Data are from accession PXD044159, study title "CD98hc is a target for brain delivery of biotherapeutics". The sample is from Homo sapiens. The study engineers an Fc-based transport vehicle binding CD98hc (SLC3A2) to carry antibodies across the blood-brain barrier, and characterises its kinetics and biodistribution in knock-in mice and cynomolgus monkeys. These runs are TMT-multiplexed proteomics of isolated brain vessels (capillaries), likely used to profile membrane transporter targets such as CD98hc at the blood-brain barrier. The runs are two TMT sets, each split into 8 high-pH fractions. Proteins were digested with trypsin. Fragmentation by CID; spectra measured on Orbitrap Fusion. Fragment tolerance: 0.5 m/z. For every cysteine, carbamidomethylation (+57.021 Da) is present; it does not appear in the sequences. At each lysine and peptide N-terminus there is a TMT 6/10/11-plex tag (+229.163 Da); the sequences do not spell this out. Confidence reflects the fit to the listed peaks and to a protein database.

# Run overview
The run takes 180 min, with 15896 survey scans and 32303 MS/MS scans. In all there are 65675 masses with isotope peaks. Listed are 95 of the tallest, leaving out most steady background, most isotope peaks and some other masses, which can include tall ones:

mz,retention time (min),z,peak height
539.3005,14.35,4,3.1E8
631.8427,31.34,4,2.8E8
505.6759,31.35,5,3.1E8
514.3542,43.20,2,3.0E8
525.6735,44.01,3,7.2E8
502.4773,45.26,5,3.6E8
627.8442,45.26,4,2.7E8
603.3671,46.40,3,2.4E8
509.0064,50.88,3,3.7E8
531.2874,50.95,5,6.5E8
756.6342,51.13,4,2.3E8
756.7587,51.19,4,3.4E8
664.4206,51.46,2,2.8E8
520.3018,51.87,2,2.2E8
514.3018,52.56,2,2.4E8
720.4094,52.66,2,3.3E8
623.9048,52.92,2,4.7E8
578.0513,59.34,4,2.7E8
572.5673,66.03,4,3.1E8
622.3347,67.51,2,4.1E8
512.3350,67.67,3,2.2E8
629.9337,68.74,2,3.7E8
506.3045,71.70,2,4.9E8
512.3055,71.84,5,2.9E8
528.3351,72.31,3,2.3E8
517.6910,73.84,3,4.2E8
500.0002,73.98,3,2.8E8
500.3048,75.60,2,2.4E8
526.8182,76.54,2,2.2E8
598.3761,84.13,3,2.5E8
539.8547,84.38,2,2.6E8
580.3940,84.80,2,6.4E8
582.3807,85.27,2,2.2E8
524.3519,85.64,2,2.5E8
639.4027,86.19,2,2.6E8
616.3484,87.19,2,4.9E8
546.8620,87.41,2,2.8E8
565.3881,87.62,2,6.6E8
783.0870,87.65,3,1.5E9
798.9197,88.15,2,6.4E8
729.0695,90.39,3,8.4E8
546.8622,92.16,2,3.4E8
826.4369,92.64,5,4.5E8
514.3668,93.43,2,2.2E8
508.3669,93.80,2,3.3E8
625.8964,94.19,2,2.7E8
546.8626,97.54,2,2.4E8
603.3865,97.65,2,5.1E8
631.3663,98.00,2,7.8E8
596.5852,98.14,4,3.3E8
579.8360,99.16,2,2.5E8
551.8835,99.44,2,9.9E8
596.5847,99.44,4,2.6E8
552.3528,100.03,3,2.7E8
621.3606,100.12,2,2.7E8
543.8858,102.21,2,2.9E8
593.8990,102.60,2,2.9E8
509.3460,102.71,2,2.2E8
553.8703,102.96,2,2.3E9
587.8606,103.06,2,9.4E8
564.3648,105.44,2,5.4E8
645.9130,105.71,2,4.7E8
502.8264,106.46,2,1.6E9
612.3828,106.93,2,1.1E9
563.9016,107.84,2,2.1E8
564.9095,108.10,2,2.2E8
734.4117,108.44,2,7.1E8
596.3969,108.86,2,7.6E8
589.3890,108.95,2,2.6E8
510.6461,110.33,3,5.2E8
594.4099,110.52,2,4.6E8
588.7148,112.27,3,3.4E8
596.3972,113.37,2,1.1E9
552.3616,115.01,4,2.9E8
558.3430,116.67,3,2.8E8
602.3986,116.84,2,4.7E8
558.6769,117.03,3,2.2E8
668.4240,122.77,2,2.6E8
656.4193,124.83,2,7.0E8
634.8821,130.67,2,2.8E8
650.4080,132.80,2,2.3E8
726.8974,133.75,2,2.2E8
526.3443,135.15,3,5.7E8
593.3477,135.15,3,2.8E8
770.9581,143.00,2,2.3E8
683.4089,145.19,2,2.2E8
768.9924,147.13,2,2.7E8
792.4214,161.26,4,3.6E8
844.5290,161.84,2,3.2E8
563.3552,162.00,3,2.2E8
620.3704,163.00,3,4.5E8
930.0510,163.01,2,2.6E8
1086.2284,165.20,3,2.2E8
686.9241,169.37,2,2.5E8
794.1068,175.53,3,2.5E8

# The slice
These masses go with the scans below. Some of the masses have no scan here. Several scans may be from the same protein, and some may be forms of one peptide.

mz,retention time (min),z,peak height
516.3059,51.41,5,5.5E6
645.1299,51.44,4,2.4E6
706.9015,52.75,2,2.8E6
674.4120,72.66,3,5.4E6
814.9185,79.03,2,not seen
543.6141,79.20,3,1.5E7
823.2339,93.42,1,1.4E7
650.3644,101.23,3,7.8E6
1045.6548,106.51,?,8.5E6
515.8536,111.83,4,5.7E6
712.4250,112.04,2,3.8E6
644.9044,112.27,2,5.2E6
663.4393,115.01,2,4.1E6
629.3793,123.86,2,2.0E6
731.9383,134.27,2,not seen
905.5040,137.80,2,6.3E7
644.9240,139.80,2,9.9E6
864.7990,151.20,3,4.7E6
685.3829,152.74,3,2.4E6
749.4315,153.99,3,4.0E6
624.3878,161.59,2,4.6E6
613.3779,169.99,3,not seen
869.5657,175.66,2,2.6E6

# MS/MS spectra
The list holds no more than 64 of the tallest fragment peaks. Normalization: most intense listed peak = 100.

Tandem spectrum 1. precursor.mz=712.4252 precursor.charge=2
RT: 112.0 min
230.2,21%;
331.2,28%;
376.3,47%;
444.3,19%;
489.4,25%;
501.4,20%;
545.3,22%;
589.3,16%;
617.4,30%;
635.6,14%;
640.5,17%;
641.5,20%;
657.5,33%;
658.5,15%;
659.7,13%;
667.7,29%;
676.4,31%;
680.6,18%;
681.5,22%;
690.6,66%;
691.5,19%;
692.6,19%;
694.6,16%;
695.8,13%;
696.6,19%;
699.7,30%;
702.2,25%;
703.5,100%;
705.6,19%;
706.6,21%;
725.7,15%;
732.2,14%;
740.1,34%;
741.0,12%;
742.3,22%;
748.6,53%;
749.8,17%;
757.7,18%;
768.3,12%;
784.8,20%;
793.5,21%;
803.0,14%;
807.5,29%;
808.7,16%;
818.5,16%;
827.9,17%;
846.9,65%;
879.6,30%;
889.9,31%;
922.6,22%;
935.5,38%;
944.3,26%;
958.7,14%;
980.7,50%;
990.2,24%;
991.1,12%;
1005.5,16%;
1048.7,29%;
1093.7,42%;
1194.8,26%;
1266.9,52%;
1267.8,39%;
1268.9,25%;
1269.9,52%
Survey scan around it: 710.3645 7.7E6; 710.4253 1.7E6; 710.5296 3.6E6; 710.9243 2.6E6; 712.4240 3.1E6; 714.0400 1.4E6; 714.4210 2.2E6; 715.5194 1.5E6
Peptide candidates:
  TLTMMQLK (confident, 99%)
From: Exportin-1 (XPO1, O14980)
Peak identities:
331.2	b1
376.3	y1
444.3	b2
489.4	y2
545.3	b3
617.4	y3
676.4	b4
703.5	parent-H2O^2
748.6	y4
807.5	b5
879.6	y5
935.5	b6
980.7	y6
1048.7	b7
1093.7	y7

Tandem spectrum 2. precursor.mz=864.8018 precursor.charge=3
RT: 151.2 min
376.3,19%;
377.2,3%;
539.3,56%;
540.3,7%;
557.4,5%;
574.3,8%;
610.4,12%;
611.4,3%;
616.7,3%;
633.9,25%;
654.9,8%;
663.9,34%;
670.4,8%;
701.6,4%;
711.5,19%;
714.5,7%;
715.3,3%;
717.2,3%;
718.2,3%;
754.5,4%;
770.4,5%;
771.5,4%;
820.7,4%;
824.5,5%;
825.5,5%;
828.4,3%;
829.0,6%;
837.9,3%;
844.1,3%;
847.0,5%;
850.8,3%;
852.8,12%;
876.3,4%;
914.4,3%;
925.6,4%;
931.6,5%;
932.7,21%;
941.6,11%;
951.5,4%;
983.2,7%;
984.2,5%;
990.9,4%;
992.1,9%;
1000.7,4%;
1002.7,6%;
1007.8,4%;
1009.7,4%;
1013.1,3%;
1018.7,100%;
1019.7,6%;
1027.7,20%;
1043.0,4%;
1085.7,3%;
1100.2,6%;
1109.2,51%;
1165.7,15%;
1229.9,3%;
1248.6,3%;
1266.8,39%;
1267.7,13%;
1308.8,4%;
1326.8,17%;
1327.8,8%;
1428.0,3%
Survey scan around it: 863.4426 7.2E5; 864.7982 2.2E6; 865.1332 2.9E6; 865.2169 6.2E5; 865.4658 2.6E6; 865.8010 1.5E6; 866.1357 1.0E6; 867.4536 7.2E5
Peptide candidates:
  TIIITCSFTPGSCTLTAYK (confident, 99%)
From: Pre-mRNA-processing-splicing factor 8 (PRPF8, Q6P2Q9)
Peak identities:
376.3	y1
377.2	y1+i
539.3	y2
540.3	y2+i
557.4	b3
610.4	y3
611.4	y3+i
633.9	b9^2
654.9	y10-H2O^2
663.9	y10^2
670.4	b4
711.5	y4
714.5	y11^2
824.5	y5
925.6	y6
931.6	b6
932.7	b15-H2O^2
941.6	b15^2
992.1	b16^2
1000.7	b7-H2O
1018.7	y16^2 or b7
1027.7	b17^2
1085.7	y7
1109.2	b18^2
1165.7	b8
1266.8	b9
1267.7	b9+i
1326.8	y10
1327.8	y10+i
1428.0	y11

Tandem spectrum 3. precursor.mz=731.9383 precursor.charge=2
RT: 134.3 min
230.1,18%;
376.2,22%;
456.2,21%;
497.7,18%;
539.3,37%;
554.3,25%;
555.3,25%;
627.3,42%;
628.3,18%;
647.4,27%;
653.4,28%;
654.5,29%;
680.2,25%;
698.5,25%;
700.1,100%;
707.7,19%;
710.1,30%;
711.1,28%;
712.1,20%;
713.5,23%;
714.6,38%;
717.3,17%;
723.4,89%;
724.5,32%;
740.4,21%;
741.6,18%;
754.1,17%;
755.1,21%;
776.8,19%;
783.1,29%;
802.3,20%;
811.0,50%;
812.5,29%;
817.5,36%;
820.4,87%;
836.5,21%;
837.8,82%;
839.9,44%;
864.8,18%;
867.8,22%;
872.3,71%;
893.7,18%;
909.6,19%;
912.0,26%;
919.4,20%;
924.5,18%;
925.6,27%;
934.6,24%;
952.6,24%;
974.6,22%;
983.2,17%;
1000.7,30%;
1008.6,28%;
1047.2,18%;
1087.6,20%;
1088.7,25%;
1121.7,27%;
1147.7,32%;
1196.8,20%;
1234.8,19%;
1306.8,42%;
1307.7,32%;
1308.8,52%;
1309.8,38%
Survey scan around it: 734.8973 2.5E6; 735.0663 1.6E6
Peptide candidates:
  SFYLALYK (fairly confident, 90%)
From: Ribosome quality control complex subunit TCF25 (TCF25, Q9BQ70)
Peak identities:
376.2	y1
539.3	y2
627.3	b3
628.3	b3+i
723.4	y4
724.5	y4+i
740.4	b4
836.5	y5
924.5	b6
1087.6	b7

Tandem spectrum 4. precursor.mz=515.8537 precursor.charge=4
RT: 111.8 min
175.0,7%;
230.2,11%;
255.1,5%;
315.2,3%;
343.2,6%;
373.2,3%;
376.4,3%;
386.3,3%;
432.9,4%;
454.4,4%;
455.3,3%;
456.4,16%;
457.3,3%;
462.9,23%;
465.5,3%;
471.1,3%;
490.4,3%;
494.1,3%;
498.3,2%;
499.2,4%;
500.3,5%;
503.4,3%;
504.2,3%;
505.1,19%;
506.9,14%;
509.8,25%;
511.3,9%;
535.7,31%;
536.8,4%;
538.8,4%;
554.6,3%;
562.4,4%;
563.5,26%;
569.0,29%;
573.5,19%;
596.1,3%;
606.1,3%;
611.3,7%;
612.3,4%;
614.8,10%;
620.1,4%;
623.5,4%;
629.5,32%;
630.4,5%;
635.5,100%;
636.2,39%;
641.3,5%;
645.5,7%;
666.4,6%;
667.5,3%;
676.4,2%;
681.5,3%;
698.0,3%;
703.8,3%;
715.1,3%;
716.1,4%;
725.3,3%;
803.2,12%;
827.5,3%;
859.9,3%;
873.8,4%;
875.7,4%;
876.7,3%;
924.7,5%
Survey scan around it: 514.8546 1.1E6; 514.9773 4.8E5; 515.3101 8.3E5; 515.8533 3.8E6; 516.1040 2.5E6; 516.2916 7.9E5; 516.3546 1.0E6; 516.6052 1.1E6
Peptide candidates:
  LLPLLKPPKPTR (confident, 99%)
From: Rho guanine nucleotide exchange factor 15 (ARHGEF15, O94989)
Peak identities:
175.0	y1
343.2	b1
373.2	y3
456.4	b2
457.3	b2+i
462.9	y6^2
511.3	parent-H2O^4
535.7	y10^3
563.5	b9^3
569.0	b6^2
573.5	y11^3
629.5	b11^3
666.4	b4
667.5	b4+i
698.0	y8^2
803.2	y10^2
827.5	y5
924.7	y6

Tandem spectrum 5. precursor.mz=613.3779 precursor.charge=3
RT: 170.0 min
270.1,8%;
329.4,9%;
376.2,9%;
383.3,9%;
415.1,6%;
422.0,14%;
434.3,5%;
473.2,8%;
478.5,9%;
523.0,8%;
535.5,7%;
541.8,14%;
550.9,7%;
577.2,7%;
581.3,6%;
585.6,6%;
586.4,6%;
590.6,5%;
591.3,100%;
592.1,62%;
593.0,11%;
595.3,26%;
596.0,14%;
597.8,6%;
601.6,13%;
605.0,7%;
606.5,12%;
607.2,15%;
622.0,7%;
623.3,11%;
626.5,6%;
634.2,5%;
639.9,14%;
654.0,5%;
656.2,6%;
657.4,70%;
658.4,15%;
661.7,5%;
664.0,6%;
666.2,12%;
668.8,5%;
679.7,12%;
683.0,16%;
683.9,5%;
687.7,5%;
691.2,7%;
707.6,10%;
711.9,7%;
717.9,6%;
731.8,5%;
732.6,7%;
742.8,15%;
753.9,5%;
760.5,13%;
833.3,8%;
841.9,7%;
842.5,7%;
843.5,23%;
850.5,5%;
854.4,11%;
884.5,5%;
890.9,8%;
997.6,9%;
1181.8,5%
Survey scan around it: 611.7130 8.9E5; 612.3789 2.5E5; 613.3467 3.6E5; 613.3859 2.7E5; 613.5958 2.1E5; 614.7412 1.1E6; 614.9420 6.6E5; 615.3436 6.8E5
Peptide candidates:
  TLPPPFSLVPSPK (fairly confident, 90%)
From: Short transient receptor potential channel 3 (TRPC3, Q13507)
Peak identities:
329.4	y4^2
376.2	y1
473.2	y2
541.8	b8^2
591.3	b9^2
639.9	b10^2
657.4	y4
658.4	y4+i
1181.8	b9

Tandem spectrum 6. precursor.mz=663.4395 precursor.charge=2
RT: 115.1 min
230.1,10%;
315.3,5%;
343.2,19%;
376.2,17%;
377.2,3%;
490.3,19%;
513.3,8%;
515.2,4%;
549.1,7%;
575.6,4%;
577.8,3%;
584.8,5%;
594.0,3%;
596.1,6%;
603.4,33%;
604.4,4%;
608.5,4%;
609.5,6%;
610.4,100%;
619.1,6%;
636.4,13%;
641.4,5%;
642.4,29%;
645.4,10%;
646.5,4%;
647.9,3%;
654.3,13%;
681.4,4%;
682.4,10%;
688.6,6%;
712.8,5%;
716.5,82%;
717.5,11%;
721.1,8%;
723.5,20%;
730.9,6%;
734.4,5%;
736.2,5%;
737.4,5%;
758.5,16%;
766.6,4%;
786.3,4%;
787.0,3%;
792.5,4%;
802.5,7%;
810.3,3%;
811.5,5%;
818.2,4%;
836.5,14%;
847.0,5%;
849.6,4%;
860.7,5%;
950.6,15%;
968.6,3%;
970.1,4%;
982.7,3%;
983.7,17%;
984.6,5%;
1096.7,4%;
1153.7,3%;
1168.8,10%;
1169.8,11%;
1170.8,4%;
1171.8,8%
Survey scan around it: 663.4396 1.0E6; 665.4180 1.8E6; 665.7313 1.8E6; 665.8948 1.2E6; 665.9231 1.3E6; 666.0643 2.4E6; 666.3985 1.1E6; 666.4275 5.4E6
Peptide candidates:
  LFLLPHK (confident, 99%)
From: FACT complex subunit SSRP1 (SSRP1, Q08945)
Peak identities:
315.3	a1
343.2	b1
376.2	y1
377.2	y1+i
490.3	b2
513.3	y2
603.4	b3
604.4	b3+i
610.4	y3
654.3	parent-H2O^2
716.5	b4
717.5	b4+i
723.5	y4
836.5	y5
950.6	b6
983.7	y6
984.6	y6+i

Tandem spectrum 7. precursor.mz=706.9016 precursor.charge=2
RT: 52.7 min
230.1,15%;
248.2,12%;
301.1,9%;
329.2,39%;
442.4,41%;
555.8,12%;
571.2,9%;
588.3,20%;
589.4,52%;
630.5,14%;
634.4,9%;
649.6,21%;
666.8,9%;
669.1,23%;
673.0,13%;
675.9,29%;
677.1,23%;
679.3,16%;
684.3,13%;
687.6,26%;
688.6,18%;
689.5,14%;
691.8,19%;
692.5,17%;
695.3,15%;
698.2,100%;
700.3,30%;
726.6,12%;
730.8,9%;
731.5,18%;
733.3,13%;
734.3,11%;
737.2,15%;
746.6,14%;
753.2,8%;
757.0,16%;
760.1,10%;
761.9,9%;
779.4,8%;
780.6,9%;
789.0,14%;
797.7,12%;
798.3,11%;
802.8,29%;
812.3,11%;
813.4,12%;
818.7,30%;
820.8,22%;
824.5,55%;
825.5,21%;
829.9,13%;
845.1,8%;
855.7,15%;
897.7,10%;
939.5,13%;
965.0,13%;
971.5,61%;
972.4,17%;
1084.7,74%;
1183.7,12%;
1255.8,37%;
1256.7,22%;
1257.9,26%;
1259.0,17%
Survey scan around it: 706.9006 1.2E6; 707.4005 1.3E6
Peptide candidates:
  VLFHVNNGAGR (confident, 99%)
From: Laminin subunit alpha-1 (LAMA1, P25391)
Peak identities:
329.2	b1
442.4	b2
588.3	y6
589.4	b3
698.2	parent-H2O^2
726.6	b4
824.5	y8
939.5	b6
971.5	y9
972.4	y9+i
1084.7	y10

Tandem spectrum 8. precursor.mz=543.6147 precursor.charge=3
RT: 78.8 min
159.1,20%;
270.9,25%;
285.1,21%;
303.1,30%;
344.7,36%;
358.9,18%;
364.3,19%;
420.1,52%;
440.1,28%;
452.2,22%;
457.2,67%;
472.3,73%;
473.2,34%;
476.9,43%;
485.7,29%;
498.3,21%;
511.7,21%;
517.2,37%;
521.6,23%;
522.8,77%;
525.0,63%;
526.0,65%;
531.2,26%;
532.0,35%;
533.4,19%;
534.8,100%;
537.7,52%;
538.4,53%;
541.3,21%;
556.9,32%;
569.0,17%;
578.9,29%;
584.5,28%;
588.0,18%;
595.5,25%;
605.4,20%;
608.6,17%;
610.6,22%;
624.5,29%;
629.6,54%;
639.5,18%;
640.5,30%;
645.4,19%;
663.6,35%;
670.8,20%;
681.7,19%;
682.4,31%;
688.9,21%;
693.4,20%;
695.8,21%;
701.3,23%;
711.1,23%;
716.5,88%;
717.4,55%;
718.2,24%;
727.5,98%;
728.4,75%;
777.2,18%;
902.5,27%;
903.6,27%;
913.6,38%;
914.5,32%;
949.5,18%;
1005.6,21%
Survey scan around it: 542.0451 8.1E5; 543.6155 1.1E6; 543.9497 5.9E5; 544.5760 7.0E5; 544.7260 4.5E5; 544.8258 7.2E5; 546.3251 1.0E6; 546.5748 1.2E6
Peptide candidates:
  QNPFWWTHQR (confident, 99%)
From: Pre-mRNA-processing-splicing factor 8 (PRPF8, Q6P2Q9)
Peak identities:
159.1	imm W
303.1	y2
364.3	y5^2
440.1	y3
452.2	b5^2
457.2	y6^2
472.3	b2
531.2	y7^2
537.7	parent-H2O^3
541.3	y4
595.5	b7^2
716.5	b4
727.5	y5
902.5	b5
913.6	y6

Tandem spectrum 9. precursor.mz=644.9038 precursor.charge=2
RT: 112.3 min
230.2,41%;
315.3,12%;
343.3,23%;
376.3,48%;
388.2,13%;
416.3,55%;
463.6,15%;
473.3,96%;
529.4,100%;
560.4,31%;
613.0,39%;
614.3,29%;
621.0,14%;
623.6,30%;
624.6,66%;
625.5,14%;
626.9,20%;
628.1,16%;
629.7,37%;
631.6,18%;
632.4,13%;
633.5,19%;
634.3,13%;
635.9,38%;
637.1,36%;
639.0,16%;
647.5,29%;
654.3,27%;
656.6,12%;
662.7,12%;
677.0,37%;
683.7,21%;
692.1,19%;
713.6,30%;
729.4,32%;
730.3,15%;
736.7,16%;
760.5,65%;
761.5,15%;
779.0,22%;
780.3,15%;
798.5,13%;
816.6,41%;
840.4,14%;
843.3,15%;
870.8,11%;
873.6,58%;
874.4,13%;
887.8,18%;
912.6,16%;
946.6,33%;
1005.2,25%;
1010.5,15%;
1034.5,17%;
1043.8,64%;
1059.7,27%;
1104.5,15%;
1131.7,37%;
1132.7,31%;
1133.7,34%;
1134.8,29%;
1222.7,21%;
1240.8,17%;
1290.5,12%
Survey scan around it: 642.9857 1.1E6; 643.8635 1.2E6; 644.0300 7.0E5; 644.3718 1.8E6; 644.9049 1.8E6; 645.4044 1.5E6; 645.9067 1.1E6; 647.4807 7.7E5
Peptide candidates:
  WLLSSPK (confident, 99%)
From: Integrator complex assembly factor BRAT1 (BRAT1, Q6PJG6)
Peak identities:
376.3	y1
388.2	a1
416.3	b1
473.3	y2
529.4	b2
560.4	y3
635.9	parent-H2O^2
647.5	y4
729.4	b4
730.3	b4+i
760.5	y5
761.5	y5+i
798.5	b5-H2O
816.6	b5
873.6	y6

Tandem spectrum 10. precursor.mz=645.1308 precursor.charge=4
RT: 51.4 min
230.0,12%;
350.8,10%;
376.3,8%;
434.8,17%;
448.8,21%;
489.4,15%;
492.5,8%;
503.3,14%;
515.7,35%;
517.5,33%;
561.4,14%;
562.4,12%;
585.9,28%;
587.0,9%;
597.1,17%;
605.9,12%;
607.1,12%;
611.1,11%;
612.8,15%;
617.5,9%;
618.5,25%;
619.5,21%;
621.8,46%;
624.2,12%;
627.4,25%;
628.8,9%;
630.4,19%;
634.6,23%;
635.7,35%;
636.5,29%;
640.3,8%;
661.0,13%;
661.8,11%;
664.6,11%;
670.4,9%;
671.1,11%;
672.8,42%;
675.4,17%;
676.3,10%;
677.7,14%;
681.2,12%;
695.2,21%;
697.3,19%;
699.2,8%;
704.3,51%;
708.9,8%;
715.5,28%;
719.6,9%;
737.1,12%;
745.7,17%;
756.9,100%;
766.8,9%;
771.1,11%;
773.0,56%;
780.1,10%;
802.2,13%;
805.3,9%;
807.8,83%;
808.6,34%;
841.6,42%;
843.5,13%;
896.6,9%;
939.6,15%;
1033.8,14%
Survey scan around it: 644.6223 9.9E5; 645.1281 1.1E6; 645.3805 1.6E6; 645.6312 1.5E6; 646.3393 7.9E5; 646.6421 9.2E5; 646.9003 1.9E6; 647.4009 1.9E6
Peptide candidates:
  KLPVHHFCTQRPEIK (confident, 99%)
From: Schlafen family member 5 (SLFN5, Q08AF3)
Peak identities:
350.8	b2^2
376.3	y1
448.8	b4^2
489.4	y2
515.7	y10^3
517.5	b5^2
585.9	b6^2
618.5	y3
621.8	b11^3 or y8-H2O^2
672.8	a2
704.3	y9^2
715.5	y4
773.0	y10^2
841.6	y11^2
896.6	b4
939.6	y13^2
1033.8	b5

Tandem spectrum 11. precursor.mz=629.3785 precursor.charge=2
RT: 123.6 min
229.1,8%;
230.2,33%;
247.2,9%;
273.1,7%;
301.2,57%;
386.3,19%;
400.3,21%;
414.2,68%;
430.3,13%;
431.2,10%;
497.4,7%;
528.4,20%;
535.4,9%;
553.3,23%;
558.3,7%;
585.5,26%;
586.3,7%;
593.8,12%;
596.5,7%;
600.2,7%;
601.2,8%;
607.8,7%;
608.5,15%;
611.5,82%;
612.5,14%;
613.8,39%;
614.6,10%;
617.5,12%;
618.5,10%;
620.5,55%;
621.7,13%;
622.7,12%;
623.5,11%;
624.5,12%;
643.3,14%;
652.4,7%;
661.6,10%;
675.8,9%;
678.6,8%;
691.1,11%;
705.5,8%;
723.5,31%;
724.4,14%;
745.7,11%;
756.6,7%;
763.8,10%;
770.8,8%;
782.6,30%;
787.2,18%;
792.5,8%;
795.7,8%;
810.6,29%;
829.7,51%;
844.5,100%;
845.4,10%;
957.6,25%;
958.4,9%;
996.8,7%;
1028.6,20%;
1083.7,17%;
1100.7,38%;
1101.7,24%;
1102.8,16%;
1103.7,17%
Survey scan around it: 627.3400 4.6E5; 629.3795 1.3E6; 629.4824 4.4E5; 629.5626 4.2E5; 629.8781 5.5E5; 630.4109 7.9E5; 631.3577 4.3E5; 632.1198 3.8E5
Peptide candidates:
  ALPLVSWSR (confident, 99%)
From: Rho guanine nucleotide exchange factor 15 (ARHGEF15, O94989)
Peak identities:
273.1	a1
301.2	b1
386.3	a2
414.2	b2
535.4	y4
596.5	a4
620.5	parent-H2O^2
624.5	b4
705.5	b5-H2O
723.5	b5
724.4	b5+i
792.5	b6-H2O
810.6	b6
844.5	y7
845.4	y7+i
957.6	y8
958.4	y8+i
996.8	b7
1083.7	b8

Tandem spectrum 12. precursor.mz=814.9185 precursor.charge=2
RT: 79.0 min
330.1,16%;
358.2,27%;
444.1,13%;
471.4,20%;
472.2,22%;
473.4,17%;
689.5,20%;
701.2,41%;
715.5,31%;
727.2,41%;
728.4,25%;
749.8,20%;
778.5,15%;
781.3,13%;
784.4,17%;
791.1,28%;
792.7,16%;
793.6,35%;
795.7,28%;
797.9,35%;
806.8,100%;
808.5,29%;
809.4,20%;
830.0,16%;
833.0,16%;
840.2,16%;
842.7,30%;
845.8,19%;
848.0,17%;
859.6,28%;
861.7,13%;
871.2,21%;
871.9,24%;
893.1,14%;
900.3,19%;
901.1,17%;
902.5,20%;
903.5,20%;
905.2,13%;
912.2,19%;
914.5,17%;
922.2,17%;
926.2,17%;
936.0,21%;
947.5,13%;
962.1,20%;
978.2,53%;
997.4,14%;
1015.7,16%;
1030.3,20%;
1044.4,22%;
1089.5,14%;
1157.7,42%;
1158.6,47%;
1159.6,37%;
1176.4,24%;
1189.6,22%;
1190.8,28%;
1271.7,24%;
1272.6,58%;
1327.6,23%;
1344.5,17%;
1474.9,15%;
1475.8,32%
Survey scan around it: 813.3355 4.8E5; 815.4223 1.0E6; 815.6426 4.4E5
The same neutral mass as scan 8, at another charge and at about the same time. Recurring here: scan 8's b2, b5 and y5.
Peptide candidates:
  QNPFWWTHQR (fairly confident, 95%)
From: Pre-mRNA-processing-splicing factor 8 (PRPF8, Q6P2Q9)
Peak identities:
330.1	a1
358.2	b1
472.2	b2
727.2	y5
728.4	y5+i
806.8	parent-NH3^2
902.5	b5
1157.7	y8
1189.6	b7
1271.7	y9

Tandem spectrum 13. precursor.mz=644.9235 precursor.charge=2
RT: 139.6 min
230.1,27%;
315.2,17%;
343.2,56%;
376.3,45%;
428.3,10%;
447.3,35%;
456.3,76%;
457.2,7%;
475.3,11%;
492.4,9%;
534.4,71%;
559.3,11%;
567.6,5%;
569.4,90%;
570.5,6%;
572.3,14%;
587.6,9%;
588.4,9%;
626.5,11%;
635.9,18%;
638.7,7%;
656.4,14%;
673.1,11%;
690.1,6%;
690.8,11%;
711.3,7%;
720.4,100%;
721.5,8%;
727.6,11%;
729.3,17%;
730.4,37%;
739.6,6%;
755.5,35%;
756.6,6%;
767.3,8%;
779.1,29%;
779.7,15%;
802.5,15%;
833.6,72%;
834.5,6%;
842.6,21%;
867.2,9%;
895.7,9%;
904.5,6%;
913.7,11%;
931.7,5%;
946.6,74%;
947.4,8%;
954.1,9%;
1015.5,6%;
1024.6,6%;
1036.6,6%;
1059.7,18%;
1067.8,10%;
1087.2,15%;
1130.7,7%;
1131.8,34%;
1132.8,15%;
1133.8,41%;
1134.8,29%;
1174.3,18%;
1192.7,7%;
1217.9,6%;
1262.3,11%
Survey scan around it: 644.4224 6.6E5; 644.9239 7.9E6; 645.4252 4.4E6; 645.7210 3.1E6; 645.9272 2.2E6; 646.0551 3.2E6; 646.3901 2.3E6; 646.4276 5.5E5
Peptide candidates:
  LLLWSAK (confident, 99%)
From: Laminin subunit alpha-1 (LAMA1, P25391)
Peak identities:
315.2	a1
343.2	b1
376.3	y1
428.3	a2
447.3	y2
456.3	b2
457.2	b2+i
534.4	y3
569.4	b3
570.5	b3+i
635.9	parent-H2O^2
720.4	y4
721.5	y4+i
755.5	b4
756.6	b4+i
833.6	y5
834.5	y5+i
842.6	b5
913.7	b6
946.6	y6

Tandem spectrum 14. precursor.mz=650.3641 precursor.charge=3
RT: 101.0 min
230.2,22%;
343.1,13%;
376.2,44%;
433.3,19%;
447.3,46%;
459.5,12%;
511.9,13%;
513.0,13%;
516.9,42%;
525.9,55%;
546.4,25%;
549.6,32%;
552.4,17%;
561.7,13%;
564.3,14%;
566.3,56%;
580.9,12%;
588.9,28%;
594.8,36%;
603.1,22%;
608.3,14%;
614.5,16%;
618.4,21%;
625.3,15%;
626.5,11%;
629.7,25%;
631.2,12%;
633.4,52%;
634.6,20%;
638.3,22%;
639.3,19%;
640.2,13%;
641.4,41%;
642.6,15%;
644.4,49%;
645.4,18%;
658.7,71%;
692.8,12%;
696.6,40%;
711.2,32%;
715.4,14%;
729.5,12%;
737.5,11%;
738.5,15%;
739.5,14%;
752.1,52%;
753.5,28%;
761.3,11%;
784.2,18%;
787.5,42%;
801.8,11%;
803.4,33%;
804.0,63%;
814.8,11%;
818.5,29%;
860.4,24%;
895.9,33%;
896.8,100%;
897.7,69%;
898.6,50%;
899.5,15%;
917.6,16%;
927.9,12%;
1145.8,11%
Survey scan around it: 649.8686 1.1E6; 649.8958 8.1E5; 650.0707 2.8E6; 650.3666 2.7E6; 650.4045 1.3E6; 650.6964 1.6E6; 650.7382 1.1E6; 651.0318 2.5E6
Peptide candidates:
  IQHFYNVGQWAK (confident, 99%)
From: DOMON domain-containing protein FRRS1L (FRRS1L, Q9P0K9)
Peak identities:
343.1	b1
376.2	y1
447.3	y2
459.5	y6^2
566.3	b7^2
594.8	b8^2
608.3	b3
633.4	y3
634.6	y3+i
644.4	parent-H2O^3
658.7	b9^2
752.1	b10^2
761.3	y4
787.5	b11^2
804.0	y11^2
818.5	y5
917.6	y6

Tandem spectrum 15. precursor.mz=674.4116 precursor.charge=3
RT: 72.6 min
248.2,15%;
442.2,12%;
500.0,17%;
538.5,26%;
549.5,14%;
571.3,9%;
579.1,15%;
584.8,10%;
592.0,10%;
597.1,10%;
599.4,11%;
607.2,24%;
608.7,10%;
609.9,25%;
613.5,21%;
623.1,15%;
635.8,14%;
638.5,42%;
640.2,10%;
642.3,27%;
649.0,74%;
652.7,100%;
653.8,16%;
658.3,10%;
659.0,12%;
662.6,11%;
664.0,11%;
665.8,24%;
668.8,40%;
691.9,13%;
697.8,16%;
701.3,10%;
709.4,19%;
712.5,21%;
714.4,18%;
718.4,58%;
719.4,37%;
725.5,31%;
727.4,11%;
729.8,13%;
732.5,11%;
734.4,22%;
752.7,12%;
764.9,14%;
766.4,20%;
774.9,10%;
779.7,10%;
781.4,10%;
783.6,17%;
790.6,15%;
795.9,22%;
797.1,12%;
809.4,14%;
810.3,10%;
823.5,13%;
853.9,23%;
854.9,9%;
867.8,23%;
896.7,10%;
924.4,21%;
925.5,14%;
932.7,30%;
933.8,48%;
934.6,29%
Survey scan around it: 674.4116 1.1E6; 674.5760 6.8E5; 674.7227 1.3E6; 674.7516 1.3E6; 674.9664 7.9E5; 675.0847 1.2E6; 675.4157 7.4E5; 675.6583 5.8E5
Peptide candidates: not identified

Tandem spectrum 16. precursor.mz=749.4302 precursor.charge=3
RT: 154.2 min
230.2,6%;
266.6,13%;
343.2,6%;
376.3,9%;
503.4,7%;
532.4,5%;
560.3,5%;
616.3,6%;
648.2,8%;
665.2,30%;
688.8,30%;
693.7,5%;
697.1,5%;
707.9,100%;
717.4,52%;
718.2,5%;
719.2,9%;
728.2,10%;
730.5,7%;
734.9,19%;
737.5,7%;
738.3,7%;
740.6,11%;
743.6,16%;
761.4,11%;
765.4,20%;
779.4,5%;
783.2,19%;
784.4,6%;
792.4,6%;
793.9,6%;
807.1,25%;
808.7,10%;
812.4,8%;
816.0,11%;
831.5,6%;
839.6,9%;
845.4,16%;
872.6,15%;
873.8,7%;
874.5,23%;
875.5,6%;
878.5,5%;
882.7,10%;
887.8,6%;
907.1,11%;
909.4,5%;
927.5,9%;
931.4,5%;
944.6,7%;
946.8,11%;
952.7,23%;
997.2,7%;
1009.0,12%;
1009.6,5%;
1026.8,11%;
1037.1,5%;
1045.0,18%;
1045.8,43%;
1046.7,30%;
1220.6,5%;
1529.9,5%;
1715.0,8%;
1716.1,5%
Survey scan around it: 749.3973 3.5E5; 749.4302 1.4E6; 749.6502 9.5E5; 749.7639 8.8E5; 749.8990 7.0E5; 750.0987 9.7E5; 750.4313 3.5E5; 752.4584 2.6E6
Peptide candidates:
  LCITPLVCVLNSDRK (confident, 99%)
From: Schlafen family member 5 (SLFN5, Q08AF3)
Peak identities:
343.2	b1
376.3	y1
503.4	b2
532.4	y2
616.3	b3
707.9	y10-H2O^2
717.4	b4 or y10^2
743.6	parent-H2O^3
765.4	y11^2
807.1	y12-H2O^2
816.0	y12^2
831.5	y5-NH3
872.6	y13^2
952.7	y14^2
1026.8	b7
1220.6	y8
1529.9	y11
1715.0	b13
1716.1	b13+i

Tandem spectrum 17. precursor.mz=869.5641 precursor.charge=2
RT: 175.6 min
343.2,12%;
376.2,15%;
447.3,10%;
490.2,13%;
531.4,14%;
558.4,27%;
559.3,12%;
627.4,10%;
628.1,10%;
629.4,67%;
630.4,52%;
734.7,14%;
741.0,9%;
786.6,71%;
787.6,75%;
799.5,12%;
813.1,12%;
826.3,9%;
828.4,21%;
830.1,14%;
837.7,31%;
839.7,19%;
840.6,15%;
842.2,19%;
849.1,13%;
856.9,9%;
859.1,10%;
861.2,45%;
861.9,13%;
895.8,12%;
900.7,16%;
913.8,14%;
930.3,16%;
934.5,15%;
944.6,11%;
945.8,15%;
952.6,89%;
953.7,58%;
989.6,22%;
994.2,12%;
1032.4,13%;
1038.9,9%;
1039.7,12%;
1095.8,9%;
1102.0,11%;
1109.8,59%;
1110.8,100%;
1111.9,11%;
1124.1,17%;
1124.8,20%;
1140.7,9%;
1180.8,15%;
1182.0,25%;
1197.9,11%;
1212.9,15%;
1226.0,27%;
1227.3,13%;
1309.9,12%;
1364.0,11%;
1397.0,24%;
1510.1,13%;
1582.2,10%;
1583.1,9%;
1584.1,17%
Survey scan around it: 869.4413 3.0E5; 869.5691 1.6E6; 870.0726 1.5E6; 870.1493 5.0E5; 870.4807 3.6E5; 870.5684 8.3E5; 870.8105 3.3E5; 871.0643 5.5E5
Peptide candidates:
  LSQAPLLPSLLK (confident, 99%)
From: Hamartin (TSC1, Q92574)
Peak identities:
343.2	b1
376.2	y1
558.4	b3
559.3	b3+i
629.4	b4
786.6	y5
952.6	b7
953.7	b7+i
1109.8	y8
1180.8	y9

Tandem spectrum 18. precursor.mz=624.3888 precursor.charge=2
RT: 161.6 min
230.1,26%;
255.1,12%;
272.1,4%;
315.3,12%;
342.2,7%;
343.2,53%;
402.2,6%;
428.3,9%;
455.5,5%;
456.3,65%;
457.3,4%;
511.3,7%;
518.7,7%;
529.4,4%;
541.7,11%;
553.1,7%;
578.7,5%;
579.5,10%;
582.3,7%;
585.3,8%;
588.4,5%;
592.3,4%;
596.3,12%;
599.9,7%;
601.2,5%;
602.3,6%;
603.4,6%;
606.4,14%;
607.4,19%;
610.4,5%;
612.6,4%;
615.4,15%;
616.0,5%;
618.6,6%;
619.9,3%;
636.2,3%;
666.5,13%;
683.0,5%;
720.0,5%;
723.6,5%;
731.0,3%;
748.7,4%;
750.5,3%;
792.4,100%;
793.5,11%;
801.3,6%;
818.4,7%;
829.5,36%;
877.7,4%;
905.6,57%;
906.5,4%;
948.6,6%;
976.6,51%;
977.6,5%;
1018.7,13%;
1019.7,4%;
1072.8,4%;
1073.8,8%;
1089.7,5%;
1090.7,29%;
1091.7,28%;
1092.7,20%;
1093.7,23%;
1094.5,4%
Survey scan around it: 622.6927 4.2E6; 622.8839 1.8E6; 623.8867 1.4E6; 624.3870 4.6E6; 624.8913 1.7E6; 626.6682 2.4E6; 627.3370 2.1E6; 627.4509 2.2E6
Peptide candidates:
  LLPLYFPR (confident, 99%)
From: Ganglioside-induced differentiation-associated protein 2 (GDAP2, Q9NXN4)
Peak identities:
272.1	y2
315.3	a1
343.2	b1
402.2	y3-NH3
428.3	a2
456.3	b2
457.3	b2+i
582.3	y4
615.4	parent-H2O^2
666.5	b4
792.4	y6
793.5	y6+i
829.5	b5
905.6	y7
906.5	y7+i
948.6	a6
976.6	b6
977.6	b6+i
1073.8	b7

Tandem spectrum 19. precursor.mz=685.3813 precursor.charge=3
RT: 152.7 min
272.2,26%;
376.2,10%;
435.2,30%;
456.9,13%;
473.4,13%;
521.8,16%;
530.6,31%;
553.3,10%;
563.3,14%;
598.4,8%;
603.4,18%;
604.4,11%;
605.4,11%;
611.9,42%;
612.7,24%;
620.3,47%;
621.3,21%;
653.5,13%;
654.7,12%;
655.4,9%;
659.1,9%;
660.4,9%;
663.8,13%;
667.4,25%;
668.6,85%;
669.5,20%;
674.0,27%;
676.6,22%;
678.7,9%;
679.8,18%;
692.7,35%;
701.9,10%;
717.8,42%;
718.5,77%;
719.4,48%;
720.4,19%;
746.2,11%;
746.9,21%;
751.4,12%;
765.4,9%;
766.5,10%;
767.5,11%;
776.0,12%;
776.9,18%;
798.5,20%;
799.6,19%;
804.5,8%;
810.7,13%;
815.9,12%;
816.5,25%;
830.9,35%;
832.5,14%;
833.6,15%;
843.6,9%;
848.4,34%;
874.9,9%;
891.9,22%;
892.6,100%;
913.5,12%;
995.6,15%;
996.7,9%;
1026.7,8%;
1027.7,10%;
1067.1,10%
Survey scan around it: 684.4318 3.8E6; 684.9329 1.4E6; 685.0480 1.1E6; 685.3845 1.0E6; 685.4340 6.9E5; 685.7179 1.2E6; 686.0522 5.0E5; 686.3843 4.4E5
Peptide candidates:
  AIIASNIM[Oxidation]YIVGQYPR (confident, 99%)
From: Exportin-1 (XPO1, O14980)
Peak identities:
272.2	y2
435.2	y3
530.6	b8^2
563.3	y4
598.4	b4
611.9	b9^2
620.3	y5
621.3	y5+i
668.6	b10^2
717.8	b11^2
719.4	y6
720.4	y6+i
746.9	b12^2
810.7	b13^2
832.5	y7
891.9	b14^2
995.6	y8
996.7	y8+i

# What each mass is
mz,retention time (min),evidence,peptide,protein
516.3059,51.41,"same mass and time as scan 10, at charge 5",KLPVHHFCTQRPEIK,SLFN5
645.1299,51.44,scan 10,KLPVHHFCTQRPEIK,SLFN5
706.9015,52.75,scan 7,VLFHVNNGAGR,LAMA1
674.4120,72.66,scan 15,not assigned,-
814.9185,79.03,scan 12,QNPFWWTHQR,PRPF8
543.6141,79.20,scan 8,QNPFWWTHQR,PRPF8
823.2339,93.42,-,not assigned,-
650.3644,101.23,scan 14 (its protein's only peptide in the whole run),IQHFYNVGQWAK,FRRS1L (rests on one peptide)
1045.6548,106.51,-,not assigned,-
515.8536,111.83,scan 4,LLPLLKPPKPTR,ARHGEF15
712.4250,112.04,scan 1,TLTMMQLK,XPO1
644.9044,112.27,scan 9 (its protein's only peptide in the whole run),WLLSSPK,BRAT1 (rests on one peptide)
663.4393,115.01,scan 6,LFLLPHK,SSRP1
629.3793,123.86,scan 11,ALPLVSWSR,ARHGEF15
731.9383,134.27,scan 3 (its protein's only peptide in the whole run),SFYLALYK,TCF25 (rests on one peptide)
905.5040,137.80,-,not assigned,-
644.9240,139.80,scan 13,LLLWSAK,LAMA1
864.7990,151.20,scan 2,TIIITCSFTPGSCTLTAYK,PRPF8
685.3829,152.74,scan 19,AIIASNIM[Oxidation]YIVGQYPR,XPO1
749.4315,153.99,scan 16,LCITPLVCVLNSDRK,SLFN5
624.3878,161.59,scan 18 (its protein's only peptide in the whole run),LLPLYFPR,GDAP2 (rests on one peptide)
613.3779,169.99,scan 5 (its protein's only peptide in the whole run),TLPPPFSLVPSPK,TRPC3 (rests on one peptide)
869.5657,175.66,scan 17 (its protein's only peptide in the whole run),LSQAPLLPSLLK,TSC1 (rests on one peptide)

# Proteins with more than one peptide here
- Scans 1 and 19: 2 peptides of Exportin-1 (XPO1, O14980). These scans cover residues 288-295 and 538-553 of its 1071 residues.
- Scans 2, 8 and 12: 2 peptides of Pre-mRNA-processing-splicing factor 8 (PRPF8, Q6P2Q9). These scans cover residues 1450-1459 and 2211-2229 of its 2335 residues.
- Scans 4 and 11: 2 peptides of Rho guanine nucleotide exchange factor 15 (ARHGEF15, O94989). These scans cover residues 274-285 and 625-633 of its 841 residues.
- Scans 7 and 13: 2 peptides of Laminin subunit alpha-1 (LAMA1, P25391). These scans cover residues 1841-1847 and 2949-2959 of its 3075 residues.
- Scans 10 and 16: 2 peptides of Schlafen family member 5 (SLFN5, Q08AF3). These scans cover residues 261-275 and 488-502 of its 891 residues.